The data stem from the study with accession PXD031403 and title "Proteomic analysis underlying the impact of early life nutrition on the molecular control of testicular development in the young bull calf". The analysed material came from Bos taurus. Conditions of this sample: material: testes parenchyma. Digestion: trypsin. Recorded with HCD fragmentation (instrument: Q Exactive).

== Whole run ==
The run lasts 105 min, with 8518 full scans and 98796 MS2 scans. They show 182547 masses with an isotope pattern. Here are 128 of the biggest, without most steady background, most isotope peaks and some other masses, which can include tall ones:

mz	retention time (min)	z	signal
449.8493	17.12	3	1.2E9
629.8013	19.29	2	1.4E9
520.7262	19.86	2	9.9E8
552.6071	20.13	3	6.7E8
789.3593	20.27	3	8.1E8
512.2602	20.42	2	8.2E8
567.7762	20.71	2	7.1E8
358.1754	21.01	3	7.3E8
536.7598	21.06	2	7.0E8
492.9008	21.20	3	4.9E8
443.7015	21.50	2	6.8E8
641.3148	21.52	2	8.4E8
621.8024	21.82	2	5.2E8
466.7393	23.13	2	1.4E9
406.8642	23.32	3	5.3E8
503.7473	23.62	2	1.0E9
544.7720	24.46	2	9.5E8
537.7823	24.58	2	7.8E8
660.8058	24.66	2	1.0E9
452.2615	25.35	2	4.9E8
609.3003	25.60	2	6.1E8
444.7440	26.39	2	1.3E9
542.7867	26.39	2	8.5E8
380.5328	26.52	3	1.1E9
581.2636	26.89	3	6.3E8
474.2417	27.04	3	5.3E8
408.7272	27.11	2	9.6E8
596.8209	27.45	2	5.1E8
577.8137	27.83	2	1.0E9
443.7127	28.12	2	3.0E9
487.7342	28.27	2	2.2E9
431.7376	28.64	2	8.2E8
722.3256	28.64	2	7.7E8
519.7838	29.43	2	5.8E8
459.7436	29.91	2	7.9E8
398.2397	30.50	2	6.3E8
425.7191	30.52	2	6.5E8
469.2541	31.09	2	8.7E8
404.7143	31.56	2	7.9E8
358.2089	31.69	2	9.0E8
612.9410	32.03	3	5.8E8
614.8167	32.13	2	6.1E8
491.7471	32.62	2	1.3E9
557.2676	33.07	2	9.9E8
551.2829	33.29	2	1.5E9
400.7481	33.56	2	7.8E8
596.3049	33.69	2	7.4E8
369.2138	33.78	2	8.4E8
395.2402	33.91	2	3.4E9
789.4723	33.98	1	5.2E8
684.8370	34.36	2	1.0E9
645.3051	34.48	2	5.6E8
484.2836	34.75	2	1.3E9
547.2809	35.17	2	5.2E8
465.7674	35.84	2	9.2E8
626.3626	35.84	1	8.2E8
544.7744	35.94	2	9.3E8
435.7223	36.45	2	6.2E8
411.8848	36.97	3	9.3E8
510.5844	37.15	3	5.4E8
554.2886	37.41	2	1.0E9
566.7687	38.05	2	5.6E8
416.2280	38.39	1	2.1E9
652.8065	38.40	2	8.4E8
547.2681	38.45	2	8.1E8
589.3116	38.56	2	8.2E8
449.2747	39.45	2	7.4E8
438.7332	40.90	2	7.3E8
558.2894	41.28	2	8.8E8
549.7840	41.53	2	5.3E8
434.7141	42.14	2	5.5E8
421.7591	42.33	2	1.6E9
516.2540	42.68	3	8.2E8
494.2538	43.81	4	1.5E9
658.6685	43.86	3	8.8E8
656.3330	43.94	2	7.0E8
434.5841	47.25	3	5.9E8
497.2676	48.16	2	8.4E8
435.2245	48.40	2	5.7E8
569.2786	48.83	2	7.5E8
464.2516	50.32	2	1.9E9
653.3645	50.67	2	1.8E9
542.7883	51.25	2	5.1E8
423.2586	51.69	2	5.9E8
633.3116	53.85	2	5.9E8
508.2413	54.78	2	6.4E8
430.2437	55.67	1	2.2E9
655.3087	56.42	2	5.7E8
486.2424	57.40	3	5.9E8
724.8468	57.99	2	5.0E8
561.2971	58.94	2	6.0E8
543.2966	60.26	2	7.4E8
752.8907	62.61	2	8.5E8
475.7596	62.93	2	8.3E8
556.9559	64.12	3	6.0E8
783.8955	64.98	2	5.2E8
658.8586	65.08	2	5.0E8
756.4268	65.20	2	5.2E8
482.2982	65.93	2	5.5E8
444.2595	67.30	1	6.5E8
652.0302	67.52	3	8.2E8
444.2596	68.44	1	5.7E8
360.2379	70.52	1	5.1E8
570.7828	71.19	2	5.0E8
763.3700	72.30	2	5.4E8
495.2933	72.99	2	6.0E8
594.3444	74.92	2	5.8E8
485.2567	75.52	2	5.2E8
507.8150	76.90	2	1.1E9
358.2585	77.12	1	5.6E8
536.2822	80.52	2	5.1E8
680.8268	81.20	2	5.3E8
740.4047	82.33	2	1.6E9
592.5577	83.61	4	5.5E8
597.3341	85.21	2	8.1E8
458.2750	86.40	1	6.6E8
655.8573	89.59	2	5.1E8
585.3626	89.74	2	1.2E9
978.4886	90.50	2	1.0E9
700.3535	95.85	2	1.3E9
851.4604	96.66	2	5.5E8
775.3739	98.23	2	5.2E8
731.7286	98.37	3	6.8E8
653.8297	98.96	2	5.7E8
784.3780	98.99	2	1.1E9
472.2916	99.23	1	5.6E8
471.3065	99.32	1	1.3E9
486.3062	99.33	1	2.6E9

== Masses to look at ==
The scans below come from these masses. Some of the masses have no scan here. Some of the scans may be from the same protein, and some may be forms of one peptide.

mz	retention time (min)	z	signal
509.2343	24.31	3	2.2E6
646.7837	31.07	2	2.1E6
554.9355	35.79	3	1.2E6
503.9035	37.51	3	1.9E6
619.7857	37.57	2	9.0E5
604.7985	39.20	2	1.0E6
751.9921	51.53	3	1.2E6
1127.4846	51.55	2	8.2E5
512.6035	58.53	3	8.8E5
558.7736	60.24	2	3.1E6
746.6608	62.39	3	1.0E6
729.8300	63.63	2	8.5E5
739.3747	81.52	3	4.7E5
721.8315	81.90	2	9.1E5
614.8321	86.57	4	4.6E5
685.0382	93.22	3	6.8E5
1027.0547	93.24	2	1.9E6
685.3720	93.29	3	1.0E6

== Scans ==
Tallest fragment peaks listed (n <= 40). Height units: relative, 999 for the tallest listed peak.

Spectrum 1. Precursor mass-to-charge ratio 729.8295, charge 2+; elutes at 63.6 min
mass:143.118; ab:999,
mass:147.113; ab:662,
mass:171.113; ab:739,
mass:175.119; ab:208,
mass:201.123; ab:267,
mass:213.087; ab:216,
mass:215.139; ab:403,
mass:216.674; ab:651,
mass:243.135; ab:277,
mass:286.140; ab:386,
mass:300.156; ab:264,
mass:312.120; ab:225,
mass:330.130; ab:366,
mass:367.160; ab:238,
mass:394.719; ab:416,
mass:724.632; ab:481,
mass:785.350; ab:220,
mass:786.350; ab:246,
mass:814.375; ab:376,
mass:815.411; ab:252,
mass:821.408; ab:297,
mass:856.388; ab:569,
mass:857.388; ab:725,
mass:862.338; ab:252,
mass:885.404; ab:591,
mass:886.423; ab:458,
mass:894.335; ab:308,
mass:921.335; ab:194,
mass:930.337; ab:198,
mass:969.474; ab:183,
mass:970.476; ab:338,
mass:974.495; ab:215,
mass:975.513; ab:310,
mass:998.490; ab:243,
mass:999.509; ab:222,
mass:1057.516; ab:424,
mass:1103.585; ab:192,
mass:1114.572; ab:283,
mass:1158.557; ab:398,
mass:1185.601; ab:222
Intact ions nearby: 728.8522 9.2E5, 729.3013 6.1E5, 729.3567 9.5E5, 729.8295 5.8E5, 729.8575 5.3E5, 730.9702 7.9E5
Interpretation: EEAMIAYVEEM(+15.99)K (prob. 0.90)
Protein: Acyl-CoA-binding domain-containing protein 5 (ACBD5, P07106)
Identified fragments: 147.11 -> y1; 312.12 -> b3-H2O; 330.13 -> b3; 814.38 -> y6; 821.41 -> y7-CH4SO; 885.40 -> y7; 998.49 -> y8

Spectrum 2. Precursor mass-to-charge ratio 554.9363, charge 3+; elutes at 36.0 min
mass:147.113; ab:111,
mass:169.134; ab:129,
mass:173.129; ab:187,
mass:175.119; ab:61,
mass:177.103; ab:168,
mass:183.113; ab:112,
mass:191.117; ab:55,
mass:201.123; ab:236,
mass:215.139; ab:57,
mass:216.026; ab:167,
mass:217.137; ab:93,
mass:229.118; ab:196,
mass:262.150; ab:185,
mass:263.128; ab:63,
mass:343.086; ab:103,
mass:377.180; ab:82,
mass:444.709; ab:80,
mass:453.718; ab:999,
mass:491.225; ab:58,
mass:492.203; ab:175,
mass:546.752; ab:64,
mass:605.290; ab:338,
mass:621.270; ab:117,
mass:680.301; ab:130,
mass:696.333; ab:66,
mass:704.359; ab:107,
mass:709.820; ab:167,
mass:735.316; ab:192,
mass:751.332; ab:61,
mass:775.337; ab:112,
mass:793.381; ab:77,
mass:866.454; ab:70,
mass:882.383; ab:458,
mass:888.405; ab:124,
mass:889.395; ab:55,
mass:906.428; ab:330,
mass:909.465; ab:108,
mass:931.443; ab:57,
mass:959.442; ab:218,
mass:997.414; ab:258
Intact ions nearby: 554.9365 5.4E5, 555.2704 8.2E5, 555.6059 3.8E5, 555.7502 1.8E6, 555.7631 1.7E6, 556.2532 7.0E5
Interpretation: TLRSDEEGAVLDDSR (prob. 0.99)
Protein: peptidylprolyl isomerase (AIP, Q3SZ99)
Identified fragments: 175.12 -> y1; 215.14 -> b2; 262.15 -> y2; 377.18 -> y3; 444.71 -> b8(2+); 492.20 -> y4; 605.29 -> y5; 704.36 -> y6; 888.41 -> b8; 931.44 -> a9; 959.44 -> b9
Probably co-isolated: LDFNTDEEK/2 at m/z 555.75, with 147.11 -> y1; 229.12 -> b2; 621.27 -> y5; 735.32 -> y6; 882.38 -> y7; 997.41 -> y8

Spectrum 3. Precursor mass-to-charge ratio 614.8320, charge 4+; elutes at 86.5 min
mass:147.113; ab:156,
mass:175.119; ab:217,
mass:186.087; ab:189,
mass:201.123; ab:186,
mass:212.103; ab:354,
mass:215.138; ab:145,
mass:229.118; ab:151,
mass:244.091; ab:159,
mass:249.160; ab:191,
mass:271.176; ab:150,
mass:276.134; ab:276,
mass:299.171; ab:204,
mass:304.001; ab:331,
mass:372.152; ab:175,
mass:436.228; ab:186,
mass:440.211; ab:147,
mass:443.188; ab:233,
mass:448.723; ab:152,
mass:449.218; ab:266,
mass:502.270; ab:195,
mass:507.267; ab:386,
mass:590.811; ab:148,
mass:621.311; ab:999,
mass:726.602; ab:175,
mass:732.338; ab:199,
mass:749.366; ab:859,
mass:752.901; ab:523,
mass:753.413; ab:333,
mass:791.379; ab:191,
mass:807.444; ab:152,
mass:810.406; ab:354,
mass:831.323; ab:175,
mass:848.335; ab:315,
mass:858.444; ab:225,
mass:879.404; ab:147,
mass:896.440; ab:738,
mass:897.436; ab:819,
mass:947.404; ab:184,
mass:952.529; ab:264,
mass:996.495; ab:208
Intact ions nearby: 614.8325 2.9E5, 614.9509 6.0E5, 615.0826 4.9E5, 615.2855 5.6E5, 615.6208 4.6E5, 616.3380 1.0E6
Interpretation: GGALVELTPNPGGLALVSPYHTHR (prob. 0.90)
Protein: Chromosome 3 C1orf50 homolog (C3H1orf50, A0AAA9S6E2)
Identified fragments: 175.12 -> y1; 186.09 -> b3; 212.10 -> int. PGG; 271.18 -> a4; 299.17 -> b4; 440.21 -> y7-H2O(2+); 449.22 -> y7(2+); 502.27 -> y14(3+); 590.81 -> y10(2+); 752.90 -> y14(2+); 810.41 -> y6; 858.44 -> y16(2+); 879.40 -> y7-H2O; 897.44 -> y7; 996.50 -> y8
Probably co-isolated: NEQAFEEVFQNANFR/3 at m/z 614.95, with 244.09 -> b2; 372.15 -> b3; 436.23 -> y3; 443.19 -> b4; 507.27 -> y4; 621.31 -> y5; 749.37 -> y6; 848.34 -> b7; 896.44 -> y7; 947.40 -> b8

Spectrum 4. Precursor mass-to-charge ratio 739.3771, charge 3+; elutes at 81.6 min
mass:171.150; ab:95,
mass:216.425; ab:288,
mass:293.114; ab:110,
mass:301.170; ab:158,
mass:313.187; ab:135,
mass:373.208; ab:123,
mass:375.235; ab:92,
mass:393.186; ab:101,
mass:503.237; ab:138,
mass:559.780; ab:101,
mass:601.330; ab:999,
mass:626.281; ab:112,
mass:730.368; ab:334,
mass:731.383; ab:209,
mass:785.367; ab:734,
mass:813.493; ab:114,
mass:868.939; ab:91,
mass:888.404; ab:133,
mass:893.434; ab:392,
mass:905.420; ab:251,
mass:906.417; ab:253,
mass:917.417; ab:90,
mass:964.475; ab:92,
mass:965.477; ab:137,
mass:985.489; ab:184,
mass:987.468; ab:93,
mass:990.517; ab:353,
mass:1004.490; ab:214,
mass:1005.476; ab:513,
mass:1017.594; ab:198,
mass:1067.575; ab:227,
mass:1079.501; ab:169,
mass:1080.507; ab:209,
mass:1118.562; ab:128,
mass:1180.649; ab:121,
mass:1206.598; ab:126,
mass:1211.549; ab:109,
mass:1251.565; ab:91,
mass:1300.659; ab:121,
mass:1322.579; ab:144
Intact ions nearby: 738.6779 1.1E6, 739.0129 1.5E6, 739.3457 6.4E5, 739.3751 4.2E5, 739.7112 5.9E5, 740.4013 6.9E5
Interpretation: EEHVQGPVELLSIPEDAPEK (prob. 0.90)
Protein: ESF1 nucleolar pre-rRNA processing protein homolog (ESF1, A0AAA9TQ21)
Identified fragments: 373.21 -> y3; 393.19 -> y7(2+); 503.24 -> b9(2+); 559.78 -> b10(2+); 785.37 -> y7; 985.49 -> y9; 987.47 -> b9-H2O; 1005.48 -> b9; 1118.56 -> b10; 1300.66 -> b12-H2O
Probably co-isolated: FFDHSGTLVMDAYEPEISR/3 at m/z 738.68, with 375.24 -> y3; 601.33 -> y5; 893.43 -> y7; 905.42 -> b8; 964.48 -> y8; 1004.49 -> b9; 1079.50 -> y9

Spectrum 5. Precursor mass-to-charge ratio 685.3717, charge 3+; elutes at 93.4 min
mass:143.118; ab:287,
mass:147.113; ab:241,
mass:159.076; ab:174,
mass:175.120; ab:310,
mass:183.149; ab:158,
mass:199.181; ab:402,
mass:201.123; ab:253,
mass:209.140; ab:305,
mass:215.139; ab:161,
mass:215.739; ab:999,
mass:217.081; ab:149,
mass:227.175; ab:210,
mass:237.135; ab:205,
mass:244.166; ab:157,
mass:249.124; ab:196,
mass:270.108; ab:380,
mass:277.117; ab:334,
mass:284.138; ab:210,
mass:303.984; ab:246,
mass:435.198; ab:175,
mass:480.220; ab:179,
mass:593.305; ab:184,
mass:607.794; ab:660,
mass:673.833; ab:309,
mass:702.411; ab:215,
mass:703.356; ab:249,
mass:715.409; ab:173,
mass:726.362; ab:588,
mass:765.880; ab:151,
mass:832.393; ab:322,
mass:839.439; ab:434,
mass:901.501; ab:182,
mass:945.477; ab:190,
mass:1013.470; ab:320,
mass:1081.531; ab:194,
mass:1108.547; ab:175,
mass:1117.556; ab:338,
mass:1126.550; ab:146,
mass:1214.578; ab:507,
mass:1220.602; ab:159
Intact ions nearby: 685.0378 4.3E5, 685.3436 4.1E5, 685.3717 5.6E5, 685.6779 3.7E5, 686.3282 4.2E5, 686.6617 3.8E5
Interpretation: LLSEPWPLSEAQVQASVAK at M+1 (prob. 0.50)
Protein: Treacle ribosome biogenesis factor 1 (TCOF1, E1BHU1), if the peptide is right
Identified fragments: 147.11 -> y1; 199.18 -> a2; 201.12 -> y2-NH3; 227.18 -> b2; 702.41 -> y7; 901.50 -> y9

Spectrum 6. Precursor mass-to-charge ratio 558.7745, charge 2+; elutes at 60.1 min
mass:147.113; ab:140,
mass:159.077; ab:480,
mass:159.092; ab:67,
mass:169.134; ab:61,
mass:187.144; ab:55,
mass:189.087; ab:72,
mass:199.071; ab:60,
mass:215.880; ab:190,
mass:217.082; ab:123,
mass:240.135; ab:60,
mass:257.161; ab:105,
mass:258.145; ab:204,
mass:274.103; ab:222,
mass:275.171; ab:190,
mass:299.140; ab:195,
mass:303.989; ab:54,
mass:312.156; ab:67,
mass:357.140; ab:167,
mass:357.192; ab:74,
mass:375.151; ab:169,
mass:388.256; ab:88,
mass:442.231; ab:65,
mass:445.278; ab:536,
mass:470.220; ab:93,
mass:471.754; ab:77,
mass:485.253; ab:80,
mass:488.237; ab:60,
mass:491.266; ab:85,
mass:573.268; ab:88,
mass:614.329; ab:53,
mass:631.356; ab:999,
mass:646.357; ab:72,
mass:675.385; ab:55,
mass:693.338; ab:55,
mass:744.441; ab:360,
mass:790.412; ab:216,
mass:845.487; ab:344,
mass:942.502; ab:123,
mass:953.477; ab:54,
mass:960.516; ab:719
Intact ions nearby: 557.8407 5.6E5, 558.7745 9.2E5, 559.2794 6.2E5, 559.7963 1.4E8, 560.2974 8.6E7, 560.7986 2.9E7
Interpretation: YYDAIAC(+57.02)LK (prob. 0.90)
Protein: peptidylprolyl isomerase (AIP, Q3SZ99)
Identified fragments: 147.11 -> y1; 299.14 -> a2; 491.27 -> y4; 675.39 -> y6; 790.41 -> y7; 953.48 -> y8

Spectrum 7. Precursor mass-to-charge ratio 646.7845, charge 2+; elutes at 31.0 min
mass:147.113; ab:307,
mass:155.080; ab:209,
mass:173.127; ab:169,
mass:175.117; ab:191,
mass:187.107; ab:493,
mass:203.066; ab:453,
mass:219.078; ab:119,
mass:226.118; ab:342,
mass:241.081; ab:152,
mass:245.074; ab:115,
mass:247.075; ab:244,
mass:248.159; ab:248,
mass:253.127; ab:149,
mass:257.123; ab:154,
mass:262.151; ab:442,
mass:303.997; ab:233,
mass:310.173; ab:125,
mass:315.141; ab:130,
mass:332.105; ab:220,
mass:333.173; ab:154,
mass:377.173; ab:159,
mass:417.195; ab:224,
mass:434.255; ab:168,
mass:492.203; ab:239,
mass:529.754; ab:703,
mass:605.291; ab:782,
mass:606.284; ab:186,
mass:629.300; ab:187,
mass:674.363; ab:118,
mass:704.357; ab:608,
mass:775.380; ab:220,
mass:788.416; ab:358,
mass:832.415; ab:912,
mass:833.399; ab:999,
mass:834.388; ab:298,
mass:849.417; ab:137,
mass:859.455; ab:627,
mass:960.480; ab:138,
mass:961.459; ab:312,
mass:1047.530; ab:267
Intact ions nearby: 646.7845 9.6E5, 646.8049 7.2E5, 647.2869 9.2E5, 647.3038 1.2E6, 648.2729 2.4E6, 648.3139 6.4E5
Against scan 2, this peptide measures about 370.23 Da lighter. The peaks in common include that scan's y1, y2, y3, y4, y5 and y6.
Interpretation: SDEEGAVLDDSR (prob. 0.99)
Protein: peptidylprolyl isomerase (AIP, Q3SZ99)
Identified fragments: 175.12 -> y1; 203.07 -> b2; 262.15 -> y2; 332.11 -> b3; 377.17 -> y3; 492.20 -> y4; 605.29 -> y5; 704.36 -> y6; 775.38 -> y7; 832.42 -> y8; 961.46 -> y9

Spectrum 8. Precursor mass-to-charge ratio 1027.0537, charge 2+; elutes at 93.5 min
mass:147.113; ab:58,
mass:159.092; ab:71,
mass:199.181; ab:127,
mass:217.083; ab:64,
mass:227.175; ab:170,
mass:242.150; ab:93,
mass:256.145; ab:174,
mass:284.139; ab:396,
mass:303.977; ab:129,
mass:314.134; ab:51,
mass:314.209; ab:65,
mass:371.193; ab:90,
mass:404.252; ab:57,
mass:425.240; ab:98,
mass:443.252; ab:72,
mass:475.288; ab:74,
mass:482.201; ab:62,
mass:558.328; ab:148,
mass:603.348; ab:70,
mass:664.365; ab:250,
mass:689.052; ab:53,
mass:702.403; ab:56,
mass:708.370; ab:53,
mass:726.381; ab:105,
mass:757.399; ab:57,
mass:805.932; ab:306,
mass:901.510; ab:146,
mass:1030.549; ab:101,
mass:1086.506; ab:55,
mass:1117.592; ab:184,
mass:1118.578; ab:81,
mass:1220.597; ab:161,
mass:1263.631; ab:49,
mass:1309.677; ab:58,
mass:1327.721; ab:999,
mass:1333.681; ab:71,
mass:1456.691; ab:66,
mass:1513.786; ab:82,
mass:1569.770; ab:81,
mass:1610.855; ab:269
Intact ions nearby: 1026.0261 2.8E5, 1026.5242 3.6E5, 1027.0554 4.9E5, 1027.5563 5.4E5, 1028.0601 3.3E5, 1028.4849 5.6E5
Interpretation: LLSEPWPLSEAQVQASVAK (prob. 0.99)
Protein: Treacle ribosome biogenesis factor 1 (TCOF1, E1BHU1)
Identified fragments: 147.11 -> y1; 159.09 -> immonium W; 199.18 -> a2; 217.08 -> int. SE; 227.18 -> b2; 256.15 -> int. PW-CO; 284.14 -> int. PW; 314.13 -> int. SEP; 314.21 -> b3; 404.25 -> y4; 425.24 -> b4-H2O; 443.25 -> b4; 475.29 -> y5; 603.35 -> y6; 664.37 -> y13(2+); 708.37 -> b6-H2O; 726.38 -> b6; 757.40 -> y14(2+); 805.93 -> y15(2+); 901.51 -> y9; 1030.55 -> y10; 1117.59 -> y11; 1327.72 -> y13; 1333.68 -> b12-H2O; 1513.79 -> y14; 1610.86 -> y15

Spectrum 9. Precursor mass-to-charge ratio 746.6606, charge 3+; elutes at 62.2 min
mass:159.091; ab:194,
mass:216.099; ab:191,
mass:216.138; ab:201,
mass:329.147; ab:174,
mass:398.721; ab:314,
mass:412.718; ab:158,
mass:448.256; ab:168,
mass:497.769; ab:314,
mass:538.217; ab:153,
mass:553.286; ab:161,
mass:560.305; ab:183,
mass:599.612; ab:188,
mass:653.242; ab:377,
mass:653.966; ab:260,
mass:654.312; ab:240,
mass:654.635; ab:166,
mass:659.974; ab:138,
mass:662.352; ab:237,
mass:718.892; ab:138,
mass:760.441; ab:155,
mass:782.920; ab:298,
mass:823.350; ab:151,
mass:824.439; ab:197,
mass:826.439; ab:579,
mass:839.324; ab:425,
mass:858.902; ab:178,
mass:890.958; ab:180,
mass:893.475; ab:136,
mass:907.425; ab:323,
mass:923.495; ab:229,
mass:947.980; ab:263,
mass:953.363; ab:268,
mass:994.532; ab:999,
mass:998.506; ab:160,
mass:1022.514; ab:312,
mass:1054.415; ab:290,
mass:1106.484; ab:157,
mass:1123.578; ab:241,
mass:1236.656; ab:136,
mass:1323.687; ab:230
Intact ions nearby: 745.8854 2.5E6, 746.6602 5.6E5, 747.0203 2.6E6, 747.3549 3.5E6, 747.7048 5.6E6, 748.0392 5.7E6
Interpretation: VENPGTYQQDPWAMTDEEK (prob. 0.60)
Protein: peptidylprolyl isomerase (AIP, Q3SZ99), if the peptide is right
Identified fragments: 159.09 -> immonium W; 823.35 -> y7; 1106.48 -> y9

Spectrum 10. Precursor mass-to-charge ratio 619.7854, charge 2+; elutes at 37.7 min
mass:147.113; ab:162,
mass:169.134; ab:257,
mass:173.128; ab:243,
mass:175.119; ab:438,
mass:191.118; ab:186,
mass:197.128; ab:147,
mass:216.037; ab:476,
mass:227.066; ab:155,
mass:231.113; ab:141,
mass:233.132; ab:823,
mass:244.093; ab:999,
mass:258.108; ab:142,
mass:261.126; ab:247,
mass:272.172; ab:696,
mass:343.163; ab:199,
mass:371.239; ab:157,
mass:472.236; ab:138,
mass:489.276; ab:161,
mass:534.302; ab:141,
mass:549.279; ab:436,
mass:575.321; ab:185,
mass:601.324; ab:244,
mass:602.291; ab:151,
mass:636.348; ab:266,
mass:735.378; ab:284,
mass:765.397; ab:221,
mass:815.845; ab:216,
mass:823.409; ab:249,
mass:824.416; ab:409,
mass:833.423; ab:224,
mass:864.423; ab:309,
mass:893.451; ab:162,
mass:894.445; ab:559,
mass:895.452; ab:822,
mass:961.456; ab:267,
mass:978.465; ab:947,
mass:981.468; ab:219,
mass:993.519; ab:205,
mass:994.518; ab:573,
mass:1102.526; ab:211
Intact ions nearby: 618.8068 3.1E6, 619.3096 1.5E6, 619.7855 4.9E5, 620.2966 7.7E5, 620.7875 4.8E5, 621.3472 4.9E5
Interpretation: AGESEEFSNIR (prob. 0.99)
Protein: Acyl-CoA-binding domain-containing protein 5 (ACBD5, P07106)
Identified fragments: 175.12 -> y1; 258.11 -> b3; 489.28 -> y4; 636.35 -> y5; 765.40 -> y6; 894.45 -> y7; 981.47 -> y8

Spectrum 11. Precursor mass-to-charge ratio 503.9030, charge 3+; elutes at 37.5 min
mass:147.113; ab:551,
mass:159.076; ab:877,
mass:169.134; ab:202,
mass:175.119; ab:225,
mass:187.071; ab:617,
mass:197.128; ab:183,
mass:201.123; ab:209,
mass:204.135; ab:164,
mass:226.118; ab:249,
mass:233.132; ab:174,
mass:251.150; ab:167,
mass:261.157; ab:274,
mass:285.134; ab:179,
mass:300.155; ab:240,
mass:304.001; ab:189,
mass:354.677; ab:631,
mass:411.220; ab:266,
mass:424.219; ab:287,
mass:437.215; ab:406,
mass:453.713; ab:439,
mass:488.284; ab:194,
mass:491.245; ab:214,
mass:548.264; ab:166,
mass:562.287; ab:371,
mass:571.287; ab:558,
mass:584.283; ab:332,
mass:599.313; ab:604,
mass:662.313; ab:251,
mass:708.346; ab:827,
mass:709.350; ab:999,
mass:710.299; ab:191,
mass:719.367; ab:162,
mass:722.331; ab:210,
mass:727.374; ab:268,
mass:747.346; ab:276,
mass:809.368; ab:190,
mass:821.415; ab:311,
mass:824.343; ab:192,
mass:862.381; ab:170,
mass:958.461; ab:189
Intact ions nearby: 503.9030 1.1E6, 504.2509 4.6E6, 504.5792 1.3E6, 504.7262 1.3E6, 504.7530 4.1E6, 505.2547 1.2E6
Interpretation: DADLHHVAC(+57.02)NMVK (prob. 0.99)
Protein: Chromosome 3 C1orf50 homolog (C3H1orf50, A0AAA9S6E2)
Identified fragments: 147.11 -> y1; 159.08 -> a2; 187.07 -> b2; 548.26 -> y9(2+); 662.31 -> y11(2+); 722.33 -> y6; 958.46 -> y8
Probably co-isolated: DAIHFYNK/2 at m/z 504.25, with 261.16 -> y2; 300.16 -> b3; 424.22 -> y3; 437.22 -> b4; 571.29 -> y4; 584.28 -> b5; 708.35 -> y5; 747.35 -> b6

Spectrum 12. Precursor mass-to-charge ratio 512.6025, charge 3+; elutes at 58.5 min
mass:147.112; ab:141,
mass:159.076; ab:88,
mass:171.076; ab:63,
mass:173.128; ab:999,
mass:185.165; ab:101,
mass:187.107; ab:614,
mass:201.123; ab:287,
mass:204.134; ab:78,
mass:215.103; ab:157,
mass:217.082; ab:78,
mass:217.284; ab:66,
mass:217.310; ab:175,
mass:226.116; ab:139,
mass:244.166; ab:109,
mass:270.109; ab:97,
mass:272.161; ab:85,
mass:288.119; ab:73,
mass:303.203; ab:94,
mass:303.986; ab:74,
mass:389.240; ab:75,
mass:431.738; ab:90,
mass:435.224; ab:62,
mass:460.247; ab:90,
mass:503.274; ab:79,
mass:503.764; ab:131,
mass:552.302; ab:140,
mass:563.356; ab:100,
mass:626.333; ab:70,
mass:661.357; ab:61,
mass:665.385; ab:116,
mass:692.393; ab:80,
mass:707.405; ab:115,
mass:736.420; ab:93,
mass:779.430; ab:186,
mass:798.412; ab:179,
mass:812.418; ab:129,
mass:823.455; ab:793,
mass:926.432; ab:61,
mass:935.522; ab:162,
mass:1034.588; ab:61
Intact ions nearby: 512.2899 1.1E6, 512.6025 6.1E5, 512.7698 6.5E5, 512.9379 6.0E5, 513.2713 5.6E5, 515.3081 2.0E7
Interpretation: DVASEVDLTAYKPK (prob. 0.90)
Protein: ESF1 nucleolar pre-rRNA processing protein homolog (ESF1, A0AAA9TQ21)
Identified fragments: 147.11 -> y1; 187.11 -> a2; 215.10 -> b2; 244.17 -> y2; 270.11 -> int. ASE-H2O; 288.12 -> int. ASE; 661.36 -> y12(2+); 707.41 -> y6; 935.52 -> y8; 1034.59 -> y9
Probably co-isolated: SLSAIYLEK/2 at m/z 512.29, with 201.12 -> b2; 389.24 -> y3; 552.30 -> y4; 665.39 -> y5; 736.42 -> y6; 823.46 -> y7

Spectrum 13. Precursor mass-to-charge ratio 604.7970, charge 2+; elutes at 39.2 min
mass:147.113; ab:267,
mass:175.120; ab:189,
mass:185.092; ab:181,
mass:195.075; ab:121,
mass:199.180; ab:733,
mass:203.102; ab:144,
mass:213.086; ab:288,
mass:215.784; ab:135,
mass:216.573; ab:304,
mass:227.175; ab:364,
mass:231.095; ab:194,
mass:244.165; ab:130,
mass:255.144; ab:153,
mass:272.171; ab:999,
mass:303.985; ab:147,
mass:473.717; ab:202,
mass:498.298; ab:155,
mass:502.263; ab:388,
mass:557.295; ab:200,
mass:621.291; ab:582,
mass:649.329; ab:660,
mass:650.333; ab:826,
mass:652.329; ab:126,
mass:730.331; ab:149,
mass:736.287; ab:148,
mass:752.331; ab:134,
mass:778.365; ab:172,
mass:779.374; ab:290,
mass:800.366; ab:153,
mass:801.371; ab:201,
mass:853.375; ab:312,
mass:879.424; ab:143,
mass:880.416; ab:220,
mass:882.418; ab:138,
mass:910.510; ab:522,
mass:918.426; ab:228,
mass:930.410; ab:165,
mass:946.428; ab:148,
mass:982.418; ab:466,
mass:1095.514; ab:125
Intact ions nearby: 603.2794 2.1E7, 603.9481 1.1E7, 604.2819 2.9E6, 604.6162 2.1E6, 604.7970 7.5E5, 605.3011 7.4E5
Interpretation: ILETMPM(+15.99)TEK (prob. 0.99)
Protein: Acyl-CoA-binding domain-containing protein 5 (ACBD5, P07106)
Identified fragments: 147.11 -> y1; 199.18 -> a2; 227.18 -> b2; 557.30 -> y5-CH4SO; 621.29 -> y5; 752.33 -> y6; 853.38 -> y7; 918.43 -> y8-CH4SO; 982.42 -> y8; 1095.51 -> y9
Probably co-isolated: VSHQGYGAETEFTEPR/3 at m/z 603.28, with 175.12 -> y1; 272.17 -> y2; 502.26 -> y4; 649.33 -> y5; 800.37 -> b8; 879.42 -> y7

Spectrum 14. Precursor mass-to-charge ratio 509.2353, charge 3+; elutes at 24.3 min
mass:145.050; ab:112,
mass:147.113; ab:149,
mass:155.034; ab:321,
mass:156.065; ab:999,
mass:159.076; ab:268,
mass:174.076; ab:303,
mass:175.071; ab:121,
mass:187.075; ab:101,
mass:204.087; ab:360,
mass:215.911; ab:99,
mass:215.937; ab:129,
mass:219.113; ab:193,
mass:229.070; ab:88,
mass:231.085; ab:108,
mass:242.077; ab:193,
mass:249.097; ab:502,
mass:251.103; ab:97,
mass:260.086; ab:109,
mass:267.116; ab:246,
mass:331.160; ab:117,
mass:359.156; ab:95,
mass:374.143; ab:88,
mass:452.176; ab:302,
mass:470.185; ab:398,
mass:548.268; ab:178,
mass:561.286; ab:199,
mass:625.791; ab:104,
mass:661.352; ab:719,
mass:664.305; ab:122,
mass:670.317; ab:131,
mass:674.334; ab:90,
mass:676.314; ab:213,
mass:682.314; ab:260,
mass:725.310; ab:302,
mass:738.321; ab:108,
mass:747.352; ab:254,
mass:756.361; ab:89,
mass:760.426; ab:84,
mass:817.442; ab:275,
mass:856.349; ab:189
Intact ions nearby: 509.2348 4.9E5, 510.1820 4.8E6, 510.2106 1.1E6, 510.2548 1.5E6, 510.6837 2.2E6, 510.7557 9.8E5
Relative to scan 11, the neutral mass is about 16.00 Da heavier. The peaks in common include scan 11's b2 and y1. Shifted by that mass, divided by the ion's charge: scan 11's y6 to 738.32, y11(2+) to 670.32.
Interpretation: DADLHHVAC(+57.02)NM(+15.99)VK (prob. 0.90)
Protein: Chromosome 3 C1orf50 homolog (C3H1orf50, A0AAA9S6E2)
Identified fragments: 147.11 -> y1; 159.08 -> a2; 187.08 -> b2; 670.32 -> y11(2+); 674.33 -> y6-CH4SO; 738.32 -> y6

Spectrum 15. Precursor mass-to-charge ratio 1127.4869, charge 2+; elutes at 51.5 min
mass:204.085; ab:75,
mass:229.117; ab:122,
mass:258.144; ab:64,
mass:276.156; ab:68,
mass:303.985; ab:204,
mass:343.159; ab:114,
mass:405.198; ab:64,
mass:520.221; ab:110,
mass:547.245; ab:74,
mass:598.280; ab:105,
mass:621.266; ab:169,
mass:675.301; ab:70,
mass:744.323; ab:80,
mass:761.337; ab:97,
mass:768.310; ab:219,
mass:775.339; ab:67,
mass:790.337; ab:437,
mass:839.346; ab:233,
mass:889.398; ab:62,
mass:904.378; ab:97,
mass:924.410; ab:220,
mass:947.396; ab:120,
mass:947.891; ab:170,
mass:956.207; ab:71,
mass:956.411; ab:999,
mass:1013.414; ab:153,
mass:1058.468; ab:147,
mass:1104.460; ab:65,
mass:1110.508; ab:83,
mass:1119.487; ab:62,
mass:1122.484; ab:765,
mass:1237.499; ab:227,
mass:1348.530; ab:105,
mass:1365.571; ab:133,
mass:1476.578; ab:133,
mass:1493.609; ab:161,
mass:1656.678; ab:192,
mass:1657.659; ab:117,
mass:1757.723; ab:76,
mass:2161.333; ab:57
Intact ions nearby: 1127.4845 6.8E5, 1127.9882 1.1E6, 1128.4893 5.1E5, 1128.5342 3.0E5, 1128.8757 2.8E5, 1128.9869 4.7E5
Interpretation: VENPGTYQQDPWAM(+15.99)TDEEK (prob. 0.99)
Protein: peptidylprolyl isomerase (AIP, Q3SZ99)
Identified fragments: 229.12 -> b2; 258.14 -> y2-H2O; 276.16 -> y2; 343.16 -> b3; 405.20 -> y3; 520.22 -> y4; 547.25 -> int. PGTYQ; 598.28 -> b6; 621.27 -> y5; 744.32 -> b7-NH3; 761.34 -> b7; 768.31 -> y6; 775.34 -> y7-CH4SO; 839.35 -> y7; 889.40 -> b8; 924.41 -> y16-CH4SO(2+); 947.40 -> y16-H2O(2+); 947.89 -> y16-NH3(2+); 956.41 -> y16(2+); 1013.41 -> y17(2+); 1058.47 -> y9-CH4SO; 1104.46 -> y9-H2O; 1122.48 -> y9; 1237.50 -> y10; 1348.53 -> y11-NH3; 1365.57 -> y11; 1476.58 -> y12-NH3; 1493.61 -> y12; 1656.68 -> y13; 1757.72 -> y14

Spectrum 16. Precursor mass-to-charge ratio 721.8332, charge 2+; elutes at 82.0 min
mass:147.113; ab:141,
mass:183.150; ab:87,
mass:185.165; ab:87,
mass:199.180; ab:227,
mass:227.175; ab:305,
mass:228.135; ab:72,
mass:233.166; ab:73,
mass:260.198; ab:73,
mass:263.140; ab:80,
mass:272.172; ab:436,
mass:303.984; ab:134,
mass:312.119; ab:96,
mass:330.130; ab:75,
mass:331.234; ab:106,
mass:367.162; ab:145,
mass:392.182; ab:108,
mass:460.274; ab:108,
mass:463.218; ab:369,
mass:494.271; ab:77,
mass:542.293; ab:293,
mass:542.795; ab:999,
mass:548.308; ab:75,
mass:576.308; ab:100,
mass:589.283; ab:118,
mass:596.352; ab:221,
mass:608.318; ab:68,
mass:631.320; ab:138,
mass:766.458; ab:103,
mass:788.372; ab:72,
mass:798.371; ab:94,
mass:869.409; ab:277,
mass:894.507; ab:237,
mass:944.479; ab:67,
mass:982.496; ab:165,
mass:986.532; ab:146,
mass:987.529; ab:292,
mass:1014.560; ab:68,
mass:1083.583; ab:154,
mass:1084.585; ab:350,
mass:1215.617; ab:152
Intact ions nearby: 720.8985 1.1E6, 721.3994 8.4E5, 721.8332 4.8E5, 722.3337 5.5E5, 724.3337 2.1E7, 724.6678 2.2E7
Relative to scan 1, this peptide measures about 15.99 Da lighter. Recurring here: scan 1's b3 and y1. Moved by the same mass: scan 1's y6 to 798.37, y7 to 869.41, y8 to 982.50.
Interpretation: EEAMIAYVEEMK (prob. 0.90)
Protein: Acyl-CoA-binding domain-containing protein 5 (ACBD5, P07106)
Identified fragments: 147.11 -> y1; 312.12 -> b3-H2O; 330.13 -> b3; 798.37 -> y6; 869.41 -> y7; 982.50 -> y8

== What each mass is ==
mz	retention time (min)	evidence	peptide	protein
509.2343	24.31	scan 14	DADLHHVAC(+57.02)NM(+15.99)VK	C3H1orf50
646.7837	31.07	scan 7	SDEEGAVLDDSR	AIP
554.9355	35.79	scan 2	TLRSDEEGAVLDDSR	AIP
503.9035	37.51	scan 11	DADLHHVAC(+57.02)NMVK	C3H1orf50
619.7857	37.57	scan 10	AGESEEFSNIR	ACBD5
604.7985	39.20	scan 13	ILETMPM(+15.99)TEK	ACBD5
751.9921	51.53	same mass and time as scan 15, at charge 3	VENPGTYQQDPWAM(+15.99)TDEEK	AIP
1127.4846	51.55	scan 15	VENPGTYQQDPWAM(+15.99)TDEEK	AIP
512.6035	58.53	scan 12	DVASEVDLTAYKPK	ESF1
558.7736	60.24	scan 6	YYDAIAC(+57.02)LK	AIP
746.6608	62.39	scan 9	VENPGTYQQDPWAMTDEEK (uncertain)	AIP, if the peptide is right
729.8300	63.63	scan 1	EEAMIAYVEEM(+15.99)K	ACBD5
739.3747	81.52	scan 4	EEHVQGPVELLSIPEDAPEK	ESF1
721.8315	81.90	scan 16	EEAMIAYVEEMK	ACBD5
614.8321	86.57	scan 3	GGALVELTPNPGGLALVSPYHTHR	C3H1orf50
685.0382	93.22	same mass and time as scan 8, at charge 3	LLSEPWPLSEAQVQASVAK	TCOF1
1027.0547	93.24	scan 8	LLSEPWPLSEAQVQASVAK	TCOF1
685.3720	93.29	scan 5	LLSEPWPLSEAQVQASVAK at M+1 (uncertain)	TCOF1, if the peptide is right

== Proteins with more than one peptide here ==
- Scans 1, 10, 13 and 16: 3 peptides of Acyl-CoA-binding domain-containing protein 5 (ACBD5, P07106). These scans cover residues 112-123, 125-134 and 398-408 of its 533 residues.
- Scans 2, 6, 7 and 15: 4 peptides of peptidylprolyl isomerase (AIP, Q3SZ99). These scans cover residues 40-54, 157-175 and 202-210 of its 330 residues. Scan 9 may belong here too.
- Scans 3, 11 and 14: 2 peptides of Chromosome 3 C1orf50 homolog (C3H1orf50, A0AAA9S6E2). These scans cover residues 26-49 and 102-114 of its 204 residues.
- Scans 4 and 12: 2 peptides of ESF1 nucleolar pre-rRNA processing protein homolog (ESF1, A0AAA9TQ21). These scans cover residues 429-448 and 515-528 of its 885 residues.